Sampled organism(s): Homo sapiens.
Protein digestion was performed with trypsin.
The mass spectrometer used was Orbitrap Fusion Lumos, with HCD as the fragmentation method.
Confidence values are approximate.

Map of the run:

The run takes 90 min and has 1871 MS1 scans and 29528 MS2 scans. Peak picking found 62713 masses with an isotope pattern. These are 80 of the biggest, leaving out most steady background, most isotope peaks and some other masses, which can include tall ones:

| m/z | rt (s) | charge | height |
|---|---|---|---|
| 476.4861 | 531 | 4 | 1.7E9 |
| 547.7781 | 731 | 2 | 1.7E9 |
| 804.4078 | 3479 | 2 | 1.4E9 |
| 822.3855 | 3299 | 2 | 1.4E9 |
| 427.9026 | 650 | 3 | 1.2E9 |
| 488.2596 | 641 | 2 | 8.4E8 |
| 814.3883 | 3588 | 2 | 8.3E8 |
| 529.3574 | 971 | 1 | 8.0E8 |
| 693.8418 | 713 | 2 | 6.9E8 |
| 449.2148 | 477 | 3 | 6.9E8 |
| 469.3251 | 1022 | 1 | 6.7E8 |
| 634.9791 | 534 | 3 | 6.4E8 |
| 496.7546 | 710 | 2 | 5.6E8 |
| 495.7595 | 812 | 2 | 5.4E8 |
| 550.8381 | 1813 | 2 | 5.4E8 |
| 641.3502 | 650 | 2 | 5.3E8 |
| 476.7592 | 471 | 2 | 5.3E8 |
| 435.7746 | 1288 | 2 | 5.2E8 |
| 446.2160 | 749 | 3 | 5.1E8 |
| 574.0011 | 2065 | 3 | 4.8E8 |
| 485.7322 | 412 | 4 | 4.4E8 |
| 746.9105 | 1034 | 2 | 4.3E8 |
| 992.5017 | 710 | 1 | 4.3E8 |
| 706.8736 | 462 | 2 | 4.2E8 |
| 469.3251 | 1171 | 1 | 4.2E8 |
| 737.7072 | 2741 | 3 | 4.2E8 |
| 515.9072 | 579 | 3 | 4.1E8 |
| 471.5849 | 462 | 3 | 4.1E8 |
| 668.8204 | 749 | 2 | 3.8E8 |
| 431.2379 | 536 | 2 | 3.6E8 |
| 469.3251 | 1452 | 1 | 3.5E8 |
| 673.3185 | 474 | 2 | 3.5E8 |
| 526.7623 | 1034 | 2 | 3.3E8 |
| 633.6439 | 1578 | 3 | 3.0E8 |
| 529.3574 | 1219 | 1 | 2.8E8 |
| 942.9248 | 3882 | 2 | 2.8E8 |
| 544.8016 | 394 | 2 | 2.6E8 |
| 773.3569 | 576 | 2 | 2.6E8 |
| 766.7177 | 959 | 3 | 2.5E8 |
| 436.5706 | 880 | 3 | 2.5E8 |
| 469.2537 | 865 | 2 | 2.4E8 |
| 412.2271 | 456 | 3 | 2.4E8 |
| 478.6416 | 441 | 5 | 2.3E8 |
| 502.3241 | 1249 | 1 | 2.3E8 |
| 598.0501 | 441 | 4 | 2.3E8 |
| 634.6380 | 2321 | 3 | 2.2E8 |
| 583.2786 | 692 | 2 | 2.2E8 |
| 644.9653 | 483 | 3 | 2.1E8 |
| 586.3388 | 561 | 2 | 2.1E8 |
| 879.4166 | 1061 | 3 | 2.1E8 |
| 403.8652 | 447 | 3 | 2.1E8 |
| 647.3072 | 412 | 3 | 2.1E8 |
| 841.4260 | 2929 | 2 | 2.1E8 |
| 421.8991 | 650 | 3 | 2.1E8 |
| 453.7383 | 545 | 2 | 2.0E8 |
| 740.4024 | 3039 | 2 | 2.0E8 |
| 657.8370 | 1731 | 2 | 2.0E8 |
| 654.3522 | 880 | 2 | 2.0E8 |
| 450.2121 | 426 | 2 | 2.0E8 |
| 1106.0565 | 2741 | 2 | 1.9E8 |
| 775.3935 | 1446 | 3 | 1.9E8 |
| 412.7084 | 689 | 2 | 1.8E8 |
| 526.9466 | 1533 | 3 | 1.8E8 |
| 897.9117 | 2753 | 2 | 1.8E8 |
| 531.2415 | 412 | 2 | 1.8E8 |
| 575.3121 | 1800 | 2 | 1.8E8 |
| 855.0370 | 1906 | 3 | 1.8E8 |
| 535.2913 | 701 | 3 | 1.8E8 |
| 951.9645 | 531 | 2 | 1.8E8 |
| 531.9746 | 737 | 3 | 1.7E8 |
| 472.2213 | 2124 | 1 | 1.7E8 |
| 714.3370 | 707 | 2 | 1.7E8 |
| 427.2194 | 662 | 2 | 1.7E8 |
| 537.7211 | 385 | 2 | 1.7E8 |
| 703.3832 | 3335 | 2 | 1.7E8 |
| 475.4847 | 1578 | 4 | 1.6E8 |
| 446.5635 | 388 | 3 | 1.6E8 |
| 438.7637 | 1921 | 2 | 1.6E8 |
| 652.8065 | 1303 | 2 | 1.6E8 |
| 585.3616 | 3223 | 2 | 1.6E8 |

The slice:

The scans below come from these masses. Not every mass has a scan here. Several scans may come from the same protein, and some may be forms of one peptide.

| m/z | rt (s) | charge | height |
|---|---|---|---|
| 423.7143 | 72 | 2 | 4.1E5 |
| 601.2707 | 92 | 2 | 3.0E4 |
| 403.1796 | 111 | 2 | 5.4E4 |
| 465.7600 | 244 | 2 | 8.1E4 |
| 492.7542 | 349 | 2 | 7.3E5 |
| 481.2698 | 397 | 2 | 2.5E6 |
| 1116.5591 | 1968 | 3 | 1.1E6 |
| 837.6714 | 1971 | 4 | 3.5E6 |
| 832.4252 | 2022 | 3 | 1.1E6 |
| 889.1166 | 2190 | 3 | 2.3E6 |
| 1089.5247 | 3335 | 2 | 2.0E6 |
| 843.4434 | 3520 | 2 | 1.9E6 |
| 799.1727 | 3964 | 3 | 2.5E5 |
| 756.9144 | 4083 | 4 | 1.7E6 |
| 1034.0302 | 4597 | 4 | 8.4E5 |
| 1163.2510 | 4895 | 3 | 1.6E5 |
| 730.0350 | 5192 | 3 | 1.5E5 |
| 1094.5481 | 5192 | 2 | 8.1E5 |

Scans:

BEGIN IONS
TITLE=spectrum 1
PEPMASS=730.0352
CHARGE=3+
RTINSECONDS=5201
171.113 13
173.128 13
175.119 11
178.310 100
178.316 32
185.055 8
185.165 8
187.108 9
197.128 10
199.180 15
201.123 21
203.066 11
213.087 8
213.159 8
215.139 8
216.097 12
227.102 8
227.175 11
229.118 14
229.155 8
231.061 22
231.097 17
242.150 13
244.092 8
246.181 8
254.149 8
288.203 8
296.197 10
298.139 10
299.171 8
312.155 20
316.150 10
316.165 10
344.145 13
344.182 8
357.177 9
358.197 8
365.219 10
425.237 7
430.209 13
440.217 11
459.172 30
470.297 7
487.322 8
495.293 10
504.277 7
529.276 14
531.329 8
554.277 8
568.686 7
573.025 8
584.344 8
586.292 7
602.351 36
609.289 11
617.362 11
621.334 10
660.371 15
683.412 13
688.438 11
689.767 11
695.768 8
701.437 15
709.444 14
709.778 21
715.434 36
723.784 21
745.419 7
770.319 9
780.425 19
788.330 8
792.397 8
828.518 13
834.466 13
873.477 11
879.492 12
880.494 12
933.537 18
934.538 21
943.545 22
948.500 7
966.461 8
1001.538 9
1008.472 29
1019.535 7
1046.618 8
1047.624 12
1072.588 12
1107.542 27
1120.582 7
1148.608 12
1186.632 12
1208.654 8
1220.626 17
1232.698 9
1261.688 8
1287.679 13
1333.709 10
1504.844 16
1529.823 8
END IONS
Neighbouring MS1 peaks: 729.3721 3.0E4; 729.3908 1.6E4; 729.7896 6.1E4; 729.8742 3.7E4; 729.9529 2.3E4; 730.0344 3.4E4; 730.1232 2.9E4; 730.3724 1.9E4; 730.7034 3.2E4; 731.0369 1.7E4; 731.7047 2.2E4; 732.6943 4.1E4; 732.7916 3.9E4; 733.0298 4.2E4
Best match: DDLDVTELTNEDLLDQLVK
How sure: very high, 99%
Protein: Lamina-associated polypeptide 2, isoforms beta/gamma (TMPO, P42167)
Marked peaks:
246.181  y(2)+
487.322  y(4)+
602.351  y(5)+
715.434  y(6)+
828.518  y(7)+
943.545  y(8)+
1072.588  y(9)+
1186.632  y(10)+
1287.679  y(11)+
231.061  b(2)+
344.145  b(3)+
459.172  b(4)+
788.330  b(7)+
229.155  y(2)-NH3+
470.297  y(4)-NH3+
584.344  y(5)-H2O+
770.319  b(7)-H2O+
203.066  a(2)+
316.150  a(3)+
344.182  TEL internal
357.177  LDQ internal

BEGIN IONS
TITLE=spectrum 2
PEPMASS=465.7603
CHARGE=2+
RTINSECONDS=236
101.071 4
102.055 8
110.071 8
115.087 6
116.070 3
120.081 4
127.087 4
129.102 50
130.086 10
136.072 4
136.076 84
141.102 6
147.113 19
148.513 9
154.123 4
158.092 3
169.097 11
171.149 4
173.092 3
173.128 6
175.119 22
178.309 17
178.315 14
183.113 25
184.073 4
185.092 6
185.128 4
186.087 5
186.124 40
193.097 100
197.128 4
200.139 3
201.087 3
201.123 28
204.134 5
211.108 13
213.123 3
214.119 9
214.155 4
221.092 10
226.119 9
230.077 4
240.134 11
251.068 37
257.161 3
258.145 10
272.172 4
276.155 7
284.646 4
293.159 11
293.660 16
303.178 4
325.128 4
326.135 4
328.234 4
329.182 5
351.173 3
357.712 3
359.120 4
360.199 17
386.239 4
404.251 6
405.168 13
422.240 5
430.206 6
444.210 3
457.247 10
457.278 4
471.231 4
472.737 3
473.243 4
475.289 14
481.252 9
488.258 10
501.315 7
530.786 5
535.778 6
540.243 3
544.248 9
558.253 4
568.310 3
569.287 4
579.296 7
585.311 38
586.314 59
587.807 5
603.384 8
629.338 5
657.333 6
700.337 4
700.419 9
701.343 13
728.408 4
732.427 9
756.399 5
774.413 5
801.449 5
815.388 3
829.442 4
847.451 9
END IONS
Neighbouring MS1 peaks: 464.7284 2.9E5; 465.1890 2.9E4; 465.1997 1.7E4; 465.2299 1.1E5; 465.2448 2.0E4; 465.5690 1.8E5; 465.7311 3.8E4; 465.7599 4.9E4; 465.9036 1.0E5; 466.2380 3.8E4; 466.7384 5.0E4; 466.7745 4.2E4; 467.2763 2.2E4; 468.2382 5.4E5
Best match: RASDNLVR
How sure: high, 90%
Protein: Talin-2 (TLN2, Q9Y4G6)
Marked peaks:
175.119  y(1)+
501.315  y(4)+
774.413  y(7)+
430.206  b(4)+
544.248  b(5)+
657.333  b(6)+
756.399  b(7)+
158.092  y(1)-NH3+
257.161  y(2)-NH3+
629.338  a(6)+
728.408  a(7)+
457.247  parent-NH3++
Probably mixed in: GYNVNDEKAKEK [z=3] - y(1)+ 147.113, b(2)+ 221.092, y(2)+ 276.155, y(3)+ 404.251, y(4)+ 475.289, y(5)+ 603.384, y(6)+ 732.427, y(7)+ 847.451

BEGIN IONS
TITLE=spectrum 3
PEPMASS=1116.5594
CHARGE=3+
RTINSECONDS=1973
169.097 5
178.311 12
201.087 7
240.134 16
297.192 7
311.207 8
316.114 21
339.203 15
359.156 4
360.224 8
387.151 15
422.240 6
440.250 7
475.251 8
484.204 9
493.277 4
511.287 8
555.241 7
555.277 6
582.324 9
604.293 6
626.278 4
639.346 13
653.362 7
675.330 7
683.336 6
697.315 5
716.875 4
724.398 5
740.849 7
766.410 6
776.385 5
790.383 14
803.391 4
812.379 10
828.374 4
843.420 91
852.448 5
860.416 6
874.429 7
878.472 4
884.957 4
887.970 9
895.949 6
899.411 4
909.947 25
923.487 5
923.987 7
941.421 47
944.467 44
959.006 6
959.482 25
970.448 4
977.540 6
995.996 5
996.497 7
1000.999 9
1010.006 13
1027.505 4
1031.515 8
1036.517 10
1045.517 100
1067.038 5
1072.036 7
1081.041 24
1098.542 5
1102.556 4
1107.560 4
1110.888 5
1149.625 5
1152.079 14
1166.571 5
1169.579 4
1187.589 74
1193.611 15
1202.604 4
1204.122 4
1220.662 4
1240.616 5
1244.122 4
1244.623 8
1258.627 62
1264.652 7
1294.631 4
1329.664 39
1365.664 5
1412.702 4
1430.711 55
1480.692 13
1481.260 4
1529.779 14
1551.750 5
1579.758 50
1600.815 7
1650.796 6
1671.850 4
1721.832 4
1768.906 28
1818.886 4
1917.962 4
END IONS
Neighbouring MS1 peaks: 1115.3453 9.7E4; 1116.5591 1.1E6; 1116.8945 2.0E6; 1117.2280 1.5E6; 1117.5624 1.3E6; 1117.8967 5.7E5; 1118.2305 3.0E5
Best match: AEDAPAKEEPKQADVPAAVTAAAATTPAAEDAAAK
How sure: very high, 99%
Protein: Neuromodulin (GAP43, P17677)
Marked peaks:
360.224  y(4)+
475.251  y(5)+
604.293  y(6)+
675.330  y(7)+
843.420  y(9)+
944.467  y(10)+
1045.517  y(11)+
1187.589  y(13)+
1258.627  y(14)+
1329.664  y(15)+
1430.711  y(16)+
1529.779  y(17)+
1600.815  y(18)+
1671.850  y(19)+
1768.906  y(20)+
884.957  y(20)++
1204.122  y(26)++
1481.260  y(31)++
201.087  b(2)+
316.114  b(3)+
387.151  b(4)+
484.204  b(5)+
555.241  b(6)+
683.336  b(7)+
812.379  b(8)+
941.421  b(9)+
1166.571  b(11)+
1294.631  b(12)+
1365.664  b(13)+
1480.692  b(14)+
740.849  b(14)++
1579.758  b(15)+
790.383  b(15)++
874.429  b(17)++
1818.886  b(18)+
909.947  b(18)++
1917.962  b(19)+
959.482  b(19)++
1010.006  b(20)++
1081.041  b(22)++
1152.079  b(24)++
1202.604  b(25)++
1098.542  y(12)-H2O+
1169.579  y(13)-H2O+
1240.616  y(14)-H2O+
1412.702  y(16)-H2O+
1000.999  b(20)-H2O++
1036.517  b(21)-H2O++
1072.036  b(22)-H2O++
1107.560  b(23)-H2O++
1244.122  b(26)-H2O++
1244.623  b(26)-NH3++
359.156  a(4)+
1110.888  parent-NH3+++
169.097  AP internal
240.134  APA internal
297.192  PAK internal
339.203  VPAA internal
440.250  PAAVT internal
511.287  PAAVTA internal
555.277  PAKEE internal
639.346  PKQADV internal

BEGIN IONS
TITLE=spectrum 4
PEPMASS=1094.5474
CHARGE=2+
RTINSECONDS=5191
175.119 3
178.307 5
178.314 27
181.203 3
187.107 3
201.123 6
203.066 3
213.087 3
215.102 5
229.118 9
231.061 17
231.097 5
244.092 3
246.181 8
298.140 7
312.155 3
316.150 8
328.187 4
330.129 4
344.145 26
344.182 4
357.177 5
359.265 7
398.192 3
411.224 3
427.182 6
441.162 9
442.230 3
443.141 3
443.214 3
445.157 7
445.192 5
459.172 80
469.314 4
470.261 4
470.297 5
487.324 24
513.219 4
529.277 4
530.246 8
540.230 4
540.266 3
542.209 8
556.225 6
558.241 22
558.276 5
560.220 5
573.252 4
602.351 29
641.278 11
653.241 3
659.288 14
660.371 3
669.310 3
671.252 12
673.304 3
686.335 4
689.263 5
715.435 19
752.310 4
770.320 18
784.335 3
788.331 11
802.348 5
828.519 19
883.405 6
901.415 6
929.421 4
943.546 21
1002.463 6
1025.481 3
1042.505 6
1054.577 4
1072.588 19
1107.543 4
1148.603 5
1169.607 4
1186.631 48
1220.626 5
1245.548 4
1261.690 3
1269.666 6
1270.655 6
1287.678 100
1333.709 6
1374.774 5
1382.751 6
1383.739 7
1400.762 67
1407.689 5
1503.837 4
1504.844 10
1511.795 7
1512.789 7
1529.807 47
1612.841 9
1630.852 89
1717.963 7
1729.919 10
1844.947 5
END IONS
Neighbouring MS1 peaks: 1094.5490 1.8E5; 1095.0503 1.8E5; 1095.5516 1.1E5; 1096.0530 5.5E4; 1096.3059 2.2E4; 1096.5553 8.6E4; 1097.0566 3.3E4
Same neutral mass as scan 1, at another charge and at about the same time. Shared peaks include that scan's y(4)+, y(5)+, y(6)+, y(7)+, y(8)+, y(9)+, y(10)+ and y(11)+.
Best match: DDLDVTELTNEDLLDQLVK
How sure: very high, 99%
Protein: Lamina-associated polypeptide 2, isoforms beta/gamma (TMPO, P42167)
Marked peaks:
246.181  y(2)+
359.265  y(3)+
487.324  y(4)+
602.351  y(5)+
715.435  y(6)+
828.519  y(7)+
943.546  y(8)+
1072.588  y(9)+
1186.631  y(10)+
1287.678  y(11)+
1400.762  y(12)+
1529.807  y(13)+
1630.852  y(14)+
1729.919  y(15)+
1844.947  y(16)+
231.061  b(2)+
344.145  b(3)+
459.172  b(4)+
558.241  b(5)+
659.288  b(6)+
788.331  b(7)+
901.415  b(8)+
1002.463  b(9)+
1245.548  b(11)+
469.314  y(4)-H2O+
470.297  y(4)-NH3+
1054.577  y(9)-H2O+
1169.607  y(10)-NH3+
1269.666  y(11)-H2O+
1270.655  y(11)-NH3+
1382.751  y(12)-H2O+
1383.739  y(12)-NH3+
1511.795  y(13)-H2O+
1512.789  y(13)-NH3+
1612.841  y(14)-H2O+
441.162  b(4)-H2O+
540.230  b(5)-H2O+
641.278  b(6)-H2O+
770.320  b(7)-H2O+
883.405  b(8)-H2O+
203.066  a(2)+
316.150  a(3)+
530.246  a(5)+
187.107  DV-CO internal
201.123  VT internal
213.087  TE-H2O internal
215.102  DV internal
229.118  DL internal
231.097  TE internal
244.092  NE internal
328.187  LDV internal
344.182  TEL internal
357.177  LDQ internal
443.214  DLDV internal
445.192  DVTE internal
470.261  LLDQ internal

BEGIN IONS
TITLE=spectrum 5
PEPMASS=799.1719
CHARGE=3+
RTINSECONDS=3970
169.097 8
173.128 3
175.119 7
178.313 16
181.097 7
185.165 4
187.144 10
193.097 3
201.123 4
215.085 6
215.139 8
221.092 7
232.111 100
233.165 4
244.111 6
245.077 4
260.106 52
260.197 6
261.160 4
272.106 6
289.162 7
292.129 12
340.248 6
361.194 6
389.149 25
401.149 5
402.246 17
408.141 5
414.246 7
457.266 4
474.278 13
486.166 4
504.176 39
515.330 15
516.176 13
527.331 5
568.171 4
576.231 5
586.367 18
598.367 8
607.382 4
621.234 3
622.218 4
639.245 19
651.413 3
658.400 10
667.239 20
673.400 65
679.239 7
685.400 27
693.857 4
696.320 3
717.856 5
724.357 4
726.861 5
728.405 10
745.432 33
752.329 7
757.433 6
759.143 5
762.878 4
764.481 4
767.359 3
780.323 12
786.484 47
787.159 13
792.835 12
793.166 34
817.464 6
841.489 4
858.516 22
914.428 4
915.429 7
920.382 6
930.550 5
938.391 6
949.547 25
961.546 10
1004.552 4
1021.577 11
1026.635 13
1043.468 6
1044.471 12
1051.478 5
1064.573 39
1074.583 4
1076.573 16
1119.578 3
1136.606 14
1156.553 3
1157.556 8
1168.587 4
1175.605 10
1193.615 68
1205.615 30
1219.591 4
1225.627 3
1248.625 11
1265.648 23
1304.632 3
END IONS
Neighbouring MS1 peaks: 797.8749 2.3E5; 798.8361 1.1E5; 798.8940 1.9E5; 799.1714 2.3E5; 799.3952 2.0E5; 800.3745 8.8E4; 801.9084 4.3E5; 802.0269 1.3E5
Best match: unidentified

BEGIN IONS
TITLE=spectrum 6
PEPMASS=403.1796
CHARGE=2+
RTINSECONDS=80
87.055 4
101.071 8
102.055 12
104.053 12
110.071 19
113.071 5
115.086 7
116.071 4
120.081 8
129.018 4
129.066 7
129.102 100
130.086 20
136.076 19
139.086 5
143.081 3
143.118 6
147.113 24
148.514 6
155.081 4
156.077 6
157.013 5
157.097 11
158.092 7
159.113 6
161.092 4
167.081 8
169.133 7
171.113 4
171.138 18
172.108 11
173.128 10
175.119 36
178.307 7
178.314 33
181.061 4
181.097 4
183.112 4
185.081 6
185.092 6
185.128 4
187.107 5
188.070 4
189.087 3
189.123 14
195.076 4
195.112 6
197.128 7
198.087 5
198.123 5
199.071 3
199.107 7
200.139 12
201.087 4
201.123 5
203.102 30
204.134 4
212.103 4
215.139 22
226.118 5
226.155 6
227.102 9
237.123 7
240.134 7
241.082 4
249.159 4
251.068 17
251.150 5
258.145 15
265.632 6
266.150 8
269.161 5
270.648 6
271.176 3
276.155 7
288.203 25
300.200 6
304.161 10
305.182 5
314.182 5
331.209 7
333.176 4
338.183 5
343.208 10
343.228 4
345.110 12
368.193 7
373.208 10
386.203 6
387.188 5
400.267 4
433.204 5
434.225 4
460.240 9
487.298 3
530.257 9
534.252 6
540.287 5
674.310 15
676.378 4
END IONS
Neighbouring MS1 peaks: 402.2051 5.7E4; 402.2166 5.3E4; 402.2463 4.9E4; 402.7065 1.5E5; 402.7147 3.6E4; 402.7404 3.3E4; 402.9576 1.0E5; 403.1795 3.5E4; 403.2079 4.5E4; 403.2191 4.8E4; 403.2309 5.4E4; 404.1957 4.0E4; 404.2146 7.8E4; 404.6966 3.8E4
Best match: MGSPEER
How sure: high, 90%
Protein: Rab3 GTPase-activating protein catalytic subunit (RAB3GAP1, Q15042)
Marked peaks:
175.119  y(1)+
304.161  y(2)+
433.204  y(3)+
530.257  y(4)+
265.632  y(4)++
674.310  y(6)+
158.092  y(1)-NH3+
102.055  imm E
104.053  imm M

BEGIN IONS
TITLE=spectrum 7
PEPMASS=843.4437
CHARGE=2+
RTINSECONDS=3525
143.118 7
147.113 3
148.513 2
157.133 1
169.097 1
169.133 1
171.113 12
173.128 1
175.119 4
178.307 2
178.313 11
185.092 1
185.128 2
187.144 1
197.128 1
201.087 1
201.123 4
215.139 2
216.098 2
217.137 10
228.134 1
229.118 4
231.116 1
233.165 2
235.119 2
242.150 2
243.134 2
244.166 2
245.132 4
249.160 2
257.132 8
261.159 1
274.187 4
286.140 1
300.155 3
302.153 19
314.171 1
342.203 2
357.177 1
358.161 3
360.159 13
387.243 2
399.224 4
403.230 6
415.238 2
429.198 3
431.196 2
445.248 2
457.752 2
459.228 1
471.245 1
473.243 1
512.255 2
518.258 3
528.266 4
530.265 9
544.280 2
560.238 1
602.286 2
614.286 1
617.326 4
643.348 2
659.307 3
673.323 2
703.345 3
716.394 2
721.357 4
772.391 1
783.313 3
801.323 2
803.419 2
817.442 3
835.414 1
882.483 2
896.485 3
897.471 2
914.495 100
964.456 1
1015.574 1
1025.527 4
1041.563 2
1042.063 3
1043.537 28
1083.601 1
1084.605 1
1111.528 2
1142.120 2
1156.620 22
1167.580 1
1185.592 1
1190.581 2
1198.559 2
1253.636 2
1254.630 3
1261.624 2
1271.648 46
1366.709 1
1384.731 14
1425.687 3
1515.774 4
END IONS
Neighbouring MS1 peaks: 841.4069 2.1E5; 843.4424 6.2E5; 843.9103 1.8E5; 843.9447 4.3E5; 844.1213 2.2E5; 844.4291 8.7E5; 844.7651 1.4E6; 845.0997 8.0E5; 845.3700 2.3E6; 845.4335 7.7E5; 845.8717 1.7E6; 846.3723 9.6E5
Best match: AVMIDLEPTVVDEVR
How sure: very high, 99%
Protein: Tubulin alpha-8 chain (TUBA8, Q9NY65)
Marked peaks:
175.119  y(1)+
274.187  y(2)+
403.230  y(3)+
518.258  y(4)+
617.326  y(5)+
716.394  y(6)+
817.442  y(7)+
914.495  y(8)+
457.752  y(8)++
1043.537  y(9)+
1156.620  y(10)+
1271.648  y(11)+
1384.731  y(12)+
1515.774  y(13)+
171.113  b(2)+
302.153  b(3)+
415.238  b(4)+
530.265  b(5)+
643.348  b(6)+
772.391  b(7)+
896.485  y(8)-H2O+
897.471  y(8)-NH3+
1025.527  y(9)-H2O+
1253.636  y(11)-H2O+
1254.630  y(11)-NH3+
512.255  b(5)-H2O+
143.118  a(2)+
387.243  a(4)+
173.128  TV-CO internal
201.123  TV internal
215.139  LE-CO internal
217.137  MI-CO internal
229.118  ID internal
231.116  VM internal
243.134  LE internal
245.132  MI internal
314.171  VVD internal
342.203  IDL internal
358.161  DLE internal
360.159  MID internal
459.228  VMID internal
471.245  IDLE internal
473.243  MIDL internal

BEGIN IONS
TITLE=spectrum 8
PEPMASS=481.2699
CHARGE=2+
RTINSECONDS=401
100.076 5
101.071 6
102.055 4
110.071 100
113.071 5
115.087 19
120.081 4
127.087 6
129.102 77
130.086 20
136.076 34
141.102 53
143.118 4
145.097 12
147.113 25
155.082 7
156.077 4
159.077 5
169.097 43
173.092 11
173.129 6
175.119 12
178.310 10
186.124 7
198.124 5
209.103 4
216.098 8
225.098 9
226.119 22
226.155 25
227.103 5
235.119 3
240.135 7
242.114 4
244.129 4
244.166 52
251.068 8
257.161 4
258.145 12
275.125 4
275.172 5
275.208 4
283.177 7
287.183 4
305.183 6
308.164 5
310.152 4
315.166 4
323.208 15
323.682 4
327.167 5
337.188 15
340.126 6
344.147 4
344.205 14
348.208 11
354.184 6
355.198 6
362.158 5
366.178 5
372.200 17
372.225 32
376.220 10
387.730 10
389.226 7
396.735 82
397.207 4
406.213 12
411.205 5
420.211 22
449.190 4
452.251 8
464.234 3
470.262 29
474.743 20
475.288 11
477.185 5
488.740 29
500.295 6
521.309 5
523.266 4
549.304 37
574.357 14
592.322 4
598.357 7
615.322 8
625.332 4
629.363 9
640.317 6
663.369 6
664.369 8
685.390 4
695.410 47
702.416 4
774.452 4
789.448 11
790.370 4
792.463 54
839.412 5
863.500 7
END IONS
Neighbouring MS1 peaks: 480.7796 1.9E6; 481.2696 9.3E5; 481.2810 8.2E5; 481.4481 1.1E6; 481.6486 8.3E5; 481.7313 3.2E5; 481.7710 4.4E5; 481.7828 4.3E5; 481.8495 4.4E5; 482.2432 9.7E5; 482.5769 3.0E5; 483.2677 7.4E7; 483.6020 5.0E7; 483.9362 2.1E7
Best match: TASQADIKK
How sure: high, 90%
Protein: DnaJ homolog subfamily C member 16 (DNAJC16, Q9Y2G8)
Marked peaks:
147.113  y(1)+
275.208  y(2)+
574.357  y(5)+
702.416  y(6)+
789.448  y(7)+
173.092  b(2)+
129.102  y(1)-H2O+
130.086  y(1)-NH3+
685.390  y(6)-NH3+
155.082  b(2)-H2O+
242.114  b(3)-H2O+
145.097  a(2)+
101.071  imm Q

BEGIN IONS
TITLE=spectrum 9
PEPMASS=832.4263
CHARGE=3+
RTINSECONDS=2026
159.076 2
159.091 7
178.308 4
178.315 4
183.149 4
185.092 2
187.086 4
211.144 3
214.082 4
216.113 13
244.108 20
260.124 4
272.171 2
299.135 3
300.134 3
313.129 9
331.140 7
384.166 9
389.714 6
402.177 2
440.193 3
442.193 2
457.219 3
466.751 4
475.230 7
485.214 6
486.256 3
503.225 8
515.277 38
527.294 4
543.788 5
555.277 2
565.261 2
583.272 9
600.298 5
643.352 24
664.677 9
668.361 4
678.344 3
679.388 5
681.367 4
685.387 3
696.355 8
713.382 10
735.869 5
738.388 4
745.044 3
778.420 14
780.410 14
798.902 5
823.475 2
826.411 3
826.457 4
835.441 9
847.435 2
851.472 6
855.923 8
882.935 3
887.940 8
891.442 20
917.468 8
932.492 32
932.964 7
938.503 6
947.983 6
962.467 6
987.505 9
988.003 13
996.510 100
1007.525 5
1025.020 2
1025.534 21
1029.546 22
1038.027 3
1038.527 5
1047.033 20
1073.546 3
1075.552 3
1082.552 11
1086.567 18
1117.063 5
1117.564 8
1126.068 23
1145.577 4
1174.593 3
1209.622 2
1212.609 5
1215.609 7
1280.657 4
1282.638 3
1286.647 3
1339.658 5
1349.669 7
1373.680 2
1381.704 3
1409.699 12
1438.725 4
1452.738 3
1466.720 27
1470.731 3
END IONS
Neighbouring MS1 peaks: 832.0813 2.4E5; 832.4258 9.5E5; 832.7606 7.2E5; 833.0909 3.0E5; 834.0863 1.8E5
Best match: AADRLPNLSSPSAEGPPGPPSGPAPR
How sure: very high, 99%
Protein: Target of Myb1 membrane trafficking protein (TOM1, O60784)
Marked peaks:
272.171  y(2)+
681.367  y(7)+
778.420  y(8)+
389.714  y(8)++
835.441  y(9)+
932.492  y(10)+
466.751  y(10)++
1029.546  y(11)+
515.277  y(11)++
1086.567  y(12)+
543.788  y(12)++
1215.609  y(13)+
1286.647  y(14)+
1373.680  y(15)+
1470.731  y(16)+
735.869  y(16)++
1212.609  y(25)++
527.294  b(5)+
738.388  b(7)+
851.472  b(8)+
938.503  b(9)+
1025.534  b(10)+
1209.622  b(12)+
1280.657  b(13)+
1409.699  b(14)+
1466.720  b(15)+
678.344  y(15)-H2O++
1007.525  b(10)-H2O+
696.355  b(14)-H2O++
823.475  a(8)+
1381.704  a(14)+
1438.725  a(15)+
442.193  PSAEG internal

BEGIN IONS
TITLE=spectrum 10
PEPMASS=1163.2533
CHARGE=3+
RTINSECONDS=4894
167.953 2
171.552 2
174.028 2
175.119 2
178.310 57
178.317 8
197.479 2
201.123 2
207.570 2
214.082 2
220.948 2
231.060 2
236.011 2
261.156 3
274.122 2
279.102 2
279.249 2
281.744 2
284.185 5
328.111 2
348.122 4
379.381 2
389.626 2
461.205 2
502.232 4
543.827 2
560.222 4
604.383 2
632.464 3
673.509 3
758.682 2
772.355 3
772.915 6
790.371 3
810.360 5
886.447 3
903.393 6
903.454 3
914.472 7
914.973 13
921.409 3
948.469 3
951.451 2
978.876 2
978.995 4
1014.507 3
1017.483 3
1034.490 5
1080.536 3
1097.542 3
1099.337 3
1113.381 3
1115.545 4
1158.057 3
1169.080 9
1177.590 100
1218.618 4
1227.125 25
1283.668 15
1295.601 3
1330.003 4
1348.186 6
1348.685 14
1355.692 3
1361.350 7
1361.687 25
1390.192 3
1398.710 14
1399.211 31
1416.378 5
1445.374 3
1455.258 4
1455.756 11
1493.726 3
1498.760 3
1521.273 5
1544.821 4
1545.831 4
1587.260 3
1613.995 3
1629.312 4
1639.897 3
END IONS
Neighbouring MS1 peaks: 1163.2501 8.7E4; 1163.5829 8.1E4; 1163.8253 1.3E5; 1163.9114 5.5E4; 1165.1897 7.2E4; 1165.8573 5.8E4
Best match: VMSEMLTELVPTQAEPADLELLQELNRTC[Carbamidomethyl]R with an M+1 precursor
How sure: high, 90%
Protein: Target of Myb1 membrane trafficking protein (TOM1, O60784)
Marked peaks:
175.119  y(1)+
948.469  y(7)+
1544.821  y(12)+
772.915  y(12)++
914.472  y(15)++
978.995  y(16)++
1014.507  y(17)++
1177.590  y(20)++
1227.125  y(21)++
1283.668  y(22)++
1348.186  y(23)++
1398.710  y(24)++
1455.258  y(25)++
921.409  b(8)+
1034.490  b(9)+
1169.080  y(20)-NH3++
1218.618  y(21)-NH3++
1390.192  y(24)-NH3++
560.222  b(5)-H2O+
903.393  b(8)-H2O+
1115.545  b(10)-H2O+
348.122  MSE internal
461.205  SEML internal
914.973  y(15)++ isotope
1348.685  y(23)++ isotope
1399.211  y(24)++ isotope
1455.756  y(25)++ isotope
1545.831  y(12)+ isotope

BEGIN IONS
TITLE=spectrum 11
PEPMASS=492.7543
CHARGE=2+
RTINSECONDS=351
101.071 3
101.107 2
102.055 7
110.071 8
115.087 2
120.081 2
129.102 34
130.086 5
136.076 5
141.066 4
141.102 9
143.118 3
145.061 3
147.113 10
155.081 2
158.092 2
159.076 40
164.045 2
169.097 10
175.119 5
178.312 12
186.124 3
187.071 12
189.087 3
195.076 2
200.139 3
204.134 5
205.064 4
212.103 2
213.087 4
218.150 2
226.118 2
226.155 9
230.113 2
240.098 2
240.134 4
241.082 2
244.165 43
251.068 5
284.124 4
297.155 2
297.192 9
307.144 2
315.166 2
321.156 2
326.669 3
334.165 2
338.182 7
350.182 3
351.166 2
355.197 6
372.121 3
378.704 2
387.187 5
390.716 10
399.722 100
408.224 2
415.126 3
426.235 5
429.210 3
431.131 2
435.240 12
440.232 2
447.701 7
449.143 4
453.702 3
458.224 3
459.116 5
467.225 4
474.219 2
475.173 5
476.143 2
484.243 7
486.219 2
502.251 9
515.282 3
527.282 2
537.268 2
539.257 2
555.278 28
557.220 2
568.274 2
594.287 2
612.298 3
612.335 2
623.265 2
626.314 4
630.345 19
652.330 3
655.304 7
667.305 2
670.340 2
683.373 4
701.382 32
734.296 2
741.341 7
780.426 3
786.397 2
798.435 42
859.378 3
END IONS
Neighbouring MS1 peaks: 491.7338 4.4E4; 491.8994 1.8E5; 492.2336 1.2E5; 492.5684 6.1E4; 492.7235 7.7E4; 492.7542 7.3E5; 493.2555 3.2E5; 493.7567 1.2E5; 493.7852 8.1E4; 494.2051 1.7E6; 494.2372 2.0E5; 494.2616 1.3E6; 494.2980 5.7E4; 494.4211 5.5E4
Best match: DAPAKEEPK
How sure: very high, 99%
Protein: Neuromodulin (GAP43, P17677)
Marked peaks:
147.113  y(1)+
244.165  y(2)+
502.251  y(4)+
630.345  y(5)+
701.382  y(6)+
798.435  y(7)+
399.722  y(7)++
435.240  y(8)++
187.071  b(2)+
284.124  b(3)+
612.298  b(6)+
741.341  b(7)+
129.102  y(1)-H2O+
130.086  y(1)-NH3+
226.155  y(2)-H2O+
355.197  y(3)-H2O+
612.335  y(5)-H2O+
683.373  y(6)-H2O+
780.426  y(7)-H2O+
390.716  y(7)-H2O++
426.235  y(8)-H2O++
594.287  b(6)-H2O+
159.076  a(2)+
484.243  parent-NH3++
141.102  AP-CO internal
169.097  AP internal
200.139  AK internal
240.134  APA internal
297.192  PAK internal
387.187  KEE internal
458.224  AKEE internal
555.278  PAKEE internal
652.330  PAKEEP internal
101.107  imm K
102.055  imm E

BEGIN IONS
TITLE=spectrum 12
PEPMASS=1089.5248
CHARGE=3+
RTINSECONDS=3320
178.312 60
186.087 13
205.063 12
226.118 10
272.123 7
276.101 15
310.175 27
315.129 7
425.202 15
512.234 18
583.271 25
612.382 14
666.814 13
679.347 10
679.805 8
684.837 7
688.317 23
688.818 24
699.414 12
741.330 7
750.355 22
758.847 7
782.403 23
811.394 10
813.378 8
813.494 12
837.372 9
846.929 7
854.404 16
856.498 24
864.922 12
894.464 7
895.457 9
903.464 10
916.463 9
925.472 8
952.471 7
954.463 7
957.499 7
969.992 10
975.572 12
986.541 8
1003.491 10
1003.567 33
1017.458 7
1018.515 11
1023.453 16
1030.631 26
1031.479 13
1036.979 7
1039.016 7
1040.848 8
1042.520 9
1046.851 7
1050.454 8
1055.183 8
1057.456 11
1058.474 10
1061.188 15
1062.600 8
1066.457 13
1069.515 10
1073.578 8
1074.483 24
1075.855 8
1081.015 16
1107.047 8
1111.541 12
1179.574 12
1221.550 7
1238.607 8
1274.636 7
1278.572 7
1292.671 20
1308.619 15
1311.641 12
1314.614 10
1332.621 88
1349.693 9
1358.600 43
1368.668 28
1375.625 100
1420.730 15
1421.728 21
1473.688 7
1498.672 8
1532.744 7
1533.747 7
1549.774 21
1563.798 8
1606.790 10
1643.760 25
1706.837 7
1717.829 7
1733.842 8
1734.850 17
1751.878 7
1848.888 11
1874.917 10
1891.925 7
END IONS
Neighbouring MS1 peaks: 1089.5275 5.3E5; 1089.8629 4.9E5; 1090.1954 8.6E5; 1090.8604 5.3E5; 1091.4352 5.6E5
Best match: no reliable match

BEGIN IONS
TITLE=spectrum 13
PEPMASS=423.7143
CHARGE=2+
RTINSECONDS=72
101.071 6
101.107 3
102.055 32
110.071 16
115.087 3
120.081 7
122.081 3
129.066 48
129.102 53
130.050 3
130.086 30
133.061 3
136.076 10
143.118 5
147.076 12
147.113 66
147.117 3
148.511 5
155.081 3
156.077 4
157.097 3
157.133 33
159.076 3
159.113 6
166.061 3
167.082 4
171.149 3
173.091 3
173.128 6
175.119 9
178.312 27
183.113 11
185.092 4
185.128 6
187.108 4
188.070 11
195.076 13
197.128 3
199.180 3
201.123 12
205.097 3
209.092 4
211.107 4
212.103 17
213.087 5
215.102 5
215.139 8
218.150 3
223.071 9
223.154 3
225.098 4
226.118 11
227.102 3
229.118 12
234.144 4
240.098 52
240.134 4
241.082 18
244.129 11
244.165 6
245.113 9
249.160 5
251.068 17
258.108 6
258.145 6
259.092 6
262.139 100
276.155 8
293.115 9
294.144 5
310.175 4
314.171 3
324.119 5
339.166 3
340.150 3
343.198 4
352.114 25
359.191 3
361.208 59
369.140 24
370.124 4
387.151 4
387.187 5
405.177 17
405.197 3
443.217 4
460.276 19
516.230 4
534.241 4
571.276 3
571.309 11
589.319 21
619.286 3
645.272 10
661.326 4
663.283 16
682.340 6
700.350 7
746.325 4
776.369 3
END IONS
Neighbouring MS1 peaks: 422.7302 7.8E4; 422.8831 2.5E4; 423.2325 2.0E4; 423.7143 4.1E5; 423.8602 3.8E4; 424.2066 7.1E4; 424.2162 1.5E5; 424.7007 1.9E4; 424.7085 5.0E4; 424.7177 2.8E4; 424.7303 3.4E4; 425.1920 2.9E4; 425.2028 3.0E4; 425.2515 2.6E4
Best match: EQEVVDK
How sure: very high, 99%
Protein: Protein S100-B (S100B, P04271)
Marked peaks:
147.113  y(1)+
262.139  y(2)+
361.208  y(3)+
460.276  y(4)+
589.319  y(5)+
359.191  y(6)++
258.108  b(2)+
387.151  b(3)+
129.102  y(1)-H2O+
130.086  y(1)-NH3+
244.129  y(2)-H2O+
245.113  y(2)-NH3+
343.198  y(3)-H2O+
571.309  y(5)-H2O+
700.350  y(6)-NH3+
240.098  b(2)-H2O+
241.082  b(2)-NH3+
369.140  b(3)-H2O+
370.124  b(3)-NH3+
102.055  a(1)+
187.108  VD-CO internal
201.123  EV-CO internal
211.107  EV-H2O internal
215.102  VD internal
229.118  EV internal
314.171  VVD internal
443.217  EVVD internal
101.071  imm Q
101.107  imm K

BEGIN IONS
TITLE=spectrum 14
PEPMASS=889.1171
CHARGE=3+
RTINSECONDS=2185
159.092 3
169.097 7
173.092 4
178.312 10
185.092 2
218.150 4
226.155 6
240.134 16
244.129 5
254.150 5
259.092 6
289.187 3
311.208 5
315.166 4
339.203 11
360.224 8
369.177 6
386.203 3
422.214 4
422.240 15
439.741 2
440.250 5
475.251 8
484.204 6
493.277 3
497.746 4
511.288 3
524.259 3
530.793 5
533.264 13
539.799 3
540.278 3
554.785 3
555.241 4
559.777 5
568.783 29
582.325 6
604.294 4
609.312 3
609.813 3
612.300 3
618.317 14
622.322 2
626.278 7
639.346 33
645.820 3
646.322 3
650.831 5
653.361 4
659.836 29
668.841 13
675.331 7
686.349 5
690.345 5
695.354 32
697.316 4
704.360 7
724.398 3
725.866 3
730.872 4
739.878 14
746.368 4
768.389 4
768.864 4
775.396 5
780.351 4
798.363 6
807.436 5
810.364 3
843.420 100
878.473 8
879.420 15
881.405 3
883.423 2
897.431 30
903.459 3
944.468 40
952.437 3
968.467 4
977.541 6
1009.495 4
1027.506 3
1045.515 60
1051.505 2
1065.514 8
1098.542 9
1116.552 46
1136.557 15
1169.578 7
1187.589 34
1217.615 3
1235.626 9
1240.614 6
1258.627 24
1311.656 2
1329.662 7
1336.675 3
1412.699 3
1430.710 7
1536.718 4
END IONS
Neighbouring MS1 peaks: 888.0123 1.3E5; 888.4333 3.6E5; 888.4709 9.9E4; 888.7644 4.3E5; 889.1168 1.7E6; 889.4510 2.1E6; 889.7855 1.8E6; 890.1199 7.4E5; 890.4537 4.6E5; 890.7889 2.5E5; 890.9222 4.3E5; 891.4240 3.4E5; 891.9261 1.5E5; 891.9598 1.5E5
Compared with scan 3, this peptide measures about 682.33 Da lighter. Recurring here: scan 3's y(7)+, y(9)+, y(10)+, y(11)+, y(13)+, y(14)+, y(15)+ and y(16)+. Moved by the same mass, divided by the ion's charge: scan 3's b(9)+ to 259.092 (b(2)+ here), b(12)+ to 612.300 (b(5)+ here), b(14)+ to 798.363 (b(7)+ here), b(15)+ to 897.431 (b(8)+ here), b(17)++ to 533.264 (b(10)++ here).
Best match: EEPKQADVPAAVTAAAATTPAAEDAAAK
How sure: very high, 99%
Protein: Neuromodulin (GAP43, P17677)
Marked peaks:
218.150  y(2)+
289.187  y(3)+
360.224  y(4)+
475.251  y(5)+
604.294  y(6)+
675.331  y(7)+
746.368  y(8)+
843.420  y(9)+
422.214  y(9)++
944.468  y(10)+
1045.515  y(11)+
1116.552  y(12)+
1187.589  y(13)+
1258.627  y(14)+
1329.662  y(15)+
1430.710  y(16)+
259.092  b(2)+
612.300  b(5)+
798.363  b(7)+
897.431  b(8)+
497.746  b(9)++
1065.514  b(10)+
533.264  b(10)++
1136.557  b(11)+
568.783  b(11)++
1235.626  b(12)+
618.317  b(12)++
1336.675  b(13)+
668.841  b(13)++
704.360  b(14)++
739.878  b(15)++
775.396  b(16)++
1098.542  y(12)-H2O+
1169.578  y(13)-H2O+
1240.614  y(14)-H2O+
1311.656  y(15)-H2O+
1412.699  y(16)-H2O+
780.351  b(7)-H2O+
879.420  b(8)-H2O+
524.259  b(10)-H2O++
559.777  b(11)-H2O++
1217.615  b(12)-H2O+
609.312  b(12)-H2O++
659.836  b(13)-H2O++
695.354  b(14)-H2O++
730.872  b(15)-H2O++
169.097  PA internal
173.092  TA internal
226.155  PK internal
240.134  PAA internal
244.129  TAA internal
315.166  TAAA internal
339.203  VPAA internal
369.177  PAAE internal
440.250  PAAVT internal
484.204  PAAED internal
511.288  PAAVTA internal
540.278  PKQAD internal
555.241  PAAEDA internal
639.346  PKQADV internal
609.813  b(12)-H2O++ isotope

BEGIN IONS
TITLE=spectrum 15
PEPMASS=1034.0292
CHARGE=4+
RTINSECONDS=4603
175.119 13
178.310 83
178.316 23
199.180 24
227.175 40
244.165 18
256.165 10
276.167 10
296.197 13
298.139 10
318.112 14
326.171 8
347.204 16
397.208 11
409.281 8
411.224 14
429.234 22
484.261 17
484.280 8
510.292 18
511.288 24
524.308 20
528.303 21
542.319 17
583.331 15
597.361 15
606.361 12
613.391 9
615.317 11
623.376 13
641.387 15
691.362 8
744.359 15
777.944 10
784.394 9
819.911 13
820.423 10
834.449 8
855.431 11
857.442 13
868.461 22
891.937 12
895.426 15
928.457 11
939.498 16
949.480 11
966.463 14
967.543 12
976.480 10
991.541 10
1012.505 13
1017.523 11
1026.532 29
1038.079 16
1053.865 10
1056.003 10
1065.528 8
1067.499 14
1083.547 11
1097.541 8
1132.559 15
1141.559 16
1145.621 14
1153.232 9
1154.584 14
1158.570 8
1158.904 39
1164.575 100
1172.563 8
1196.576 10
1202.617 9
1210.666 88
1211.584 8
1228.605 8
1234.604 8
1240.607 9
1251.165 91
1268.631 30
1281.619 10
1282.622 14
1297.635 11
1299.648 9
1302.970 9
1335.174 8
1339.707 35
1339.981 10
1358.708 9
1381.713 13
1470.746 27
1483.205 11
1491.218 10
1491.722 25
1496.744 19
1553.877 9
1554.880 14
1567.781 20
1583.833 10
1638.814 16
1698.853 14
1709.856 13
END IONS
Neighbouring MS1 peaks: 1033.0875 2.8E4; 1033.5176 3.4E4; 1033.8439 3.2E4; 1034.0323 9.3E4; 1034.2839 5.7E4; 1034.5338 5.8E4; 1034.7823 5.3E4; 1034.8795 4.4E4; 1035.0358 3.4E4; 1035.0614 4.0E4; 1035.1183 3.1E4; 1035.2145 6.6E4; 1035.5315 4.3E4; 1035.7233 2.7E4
Best match: LLVDSLPPSTKPFQEAQSELNQAAADLNQSAGEVVHATR with an M+1 precursor
How sure: high, 85%
Other contenders: another sequence or form [very low, 15%]
Protein: Talin-2 (TLN2, Q9Y4G6)
Marked peaks:
175.119  y(1)+
276.167  y(2)+
347.204  y(3)+
484.261  y(4)+
583.331  y(5)+
868.461  y(8)+
939.498  y(9)+
1026.532  y(10)+
1154.584  y(11)+
1268.631  y(12)+
1381.713  y(13)+
691.362  y(13)++
1496.744  y(14)+
1567.781  y(15)+
784.394  y(15)++
1638.814  y(16)+
819.911  y(16)++
1709.856  y(17)+
855.431  y(17)++
976.480  y(19)++
1097.541  y(21)++
1240.607  y(24)++
1491.218  y(28)++
1164.575  y(33)+++
227.175  b(2)+
528.303  b(5)+
641.387  b(6)+
1196.576  y(23)-NH3++
510.292  b(5)-H2O+
623.376  b(6)-H2O+
199.180  a(2)+
613.391  a(6)+
511.288  PPSTK internal
1491.722  y(28)++ isotope

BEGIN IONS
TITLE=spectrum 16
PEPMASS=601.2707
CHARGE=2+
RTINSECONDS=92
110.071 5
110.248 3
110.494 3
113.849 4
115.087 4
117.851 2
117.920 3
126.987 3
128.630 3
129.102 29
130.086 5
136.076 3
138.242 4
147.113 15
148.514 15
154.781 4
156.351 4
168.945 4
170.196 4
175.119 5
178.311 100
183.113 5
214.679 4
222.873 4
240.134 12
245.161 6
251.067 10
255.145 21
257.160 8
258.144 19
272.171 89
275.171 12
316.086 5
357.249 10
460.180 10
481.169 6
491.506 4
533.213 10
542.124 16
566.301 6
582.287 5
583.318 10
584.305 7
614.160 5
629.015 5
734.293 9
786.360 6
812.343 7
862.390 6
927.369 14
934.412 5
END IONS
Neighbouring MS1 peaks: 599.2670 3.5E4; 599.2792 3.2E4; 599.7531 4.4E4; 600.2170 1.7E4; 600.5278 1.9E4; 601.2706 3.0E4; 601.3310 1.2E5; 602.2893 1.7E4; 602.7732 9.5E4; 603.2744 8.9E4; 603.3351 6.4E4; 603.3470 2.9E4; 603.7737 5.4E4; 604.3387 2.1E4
Best match: [Gln->pyro-Glu]-QVEKNDDDQK
How sure: very high, 99%
Protein: Neuromodulin (GAP43, P17677)
Marked peaks:
147.113  y(1)+
275.171  y(2)+
734.293  y(6)+
862.390  y(7)+
582.287  b(5)+
812.343  b(7)+
927.369  b(8)+
129.102  y(1)-H2O+
130.086  y(1)-NH3+
257.160  y(2)-H2O+
258.144  y(2)-NH3+
183.113  a(2)+

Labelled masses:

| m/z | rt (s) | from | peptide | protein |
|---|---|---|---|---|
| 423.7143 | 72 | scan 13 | EQEVVDK | S100B |
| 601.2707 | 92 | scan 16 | [Gln->pyro-Glu]-QVEKNDDDQK | GAP43 |
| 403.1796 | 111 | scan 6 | MGSPEER | RAB3GAP1 |
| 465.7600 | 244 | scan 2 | RASDNLVR | TLN2 |
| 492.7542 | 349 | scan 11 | DAPAKEEPK | GAP43 |
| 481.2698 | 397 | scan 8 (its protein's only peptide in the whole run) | TASQADIKK | DNAJC16 (rests on one peptide) |
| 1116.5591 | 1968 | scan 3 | AEDAPAKEEPKQADVPAAVTAAAATTPAAEDAAAK | GAP43 |
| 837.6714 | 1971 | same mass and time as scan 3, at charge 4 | AEDAPAKEEPKQADVPAAVTAAAATTPAAEDAAAK | GAP43 |
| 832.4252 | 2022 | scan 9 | AADRLPNLSSPSAEGPPGPPSGPAPR | TOM1 |
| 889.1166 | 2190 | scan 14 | EEPKQADVPAAVTAAAATTPAAEDAAAK | GAP43 |
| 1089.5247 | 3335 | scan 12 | unknown | - |
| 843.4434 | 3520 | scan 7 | AVMIDLEPTVVDEVR | TUBA8 |
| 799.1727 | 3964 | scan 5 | unknown | - |
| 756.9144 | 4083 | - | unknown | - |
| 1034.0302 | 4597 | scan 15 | LLVDSLPPSTKPFQEAQSELNQAAADLNQSAGEVVHATR with an M+1 precursor | TLN2 |
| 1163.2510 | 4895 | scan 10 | VMSEMLTELVPTQAEPADLELLQELNRTC[Carbamidomethyl]R with an M+1 precursor | TOM1 |
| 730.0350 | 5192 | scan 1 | DDLDVTELTNEDLLDQLVK | TMPO |
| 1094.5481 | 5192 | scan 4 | DDLDVTELTNEDLLDQLVK | TMPO |

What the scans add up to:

- Scans 2 and 15: 2 peptides of Talin-2 (TLN2, Q9Y4G6). These scans cover residues 1225-1263 and 2466-2473 of its 2542 residues.
- Scans 3, 11, 14 and 16: 4 peptides of Neuromodulin (GAP43, P17677). These scans cover residues 10-19 and 156-190 of its 238 residues.
- Scans 9 and 10: 2 peptides of Target of Myb1 membrane trafficking protein (TOM1, O60784). These scans cover residues 233-262 and 453-478 of its 492 residues.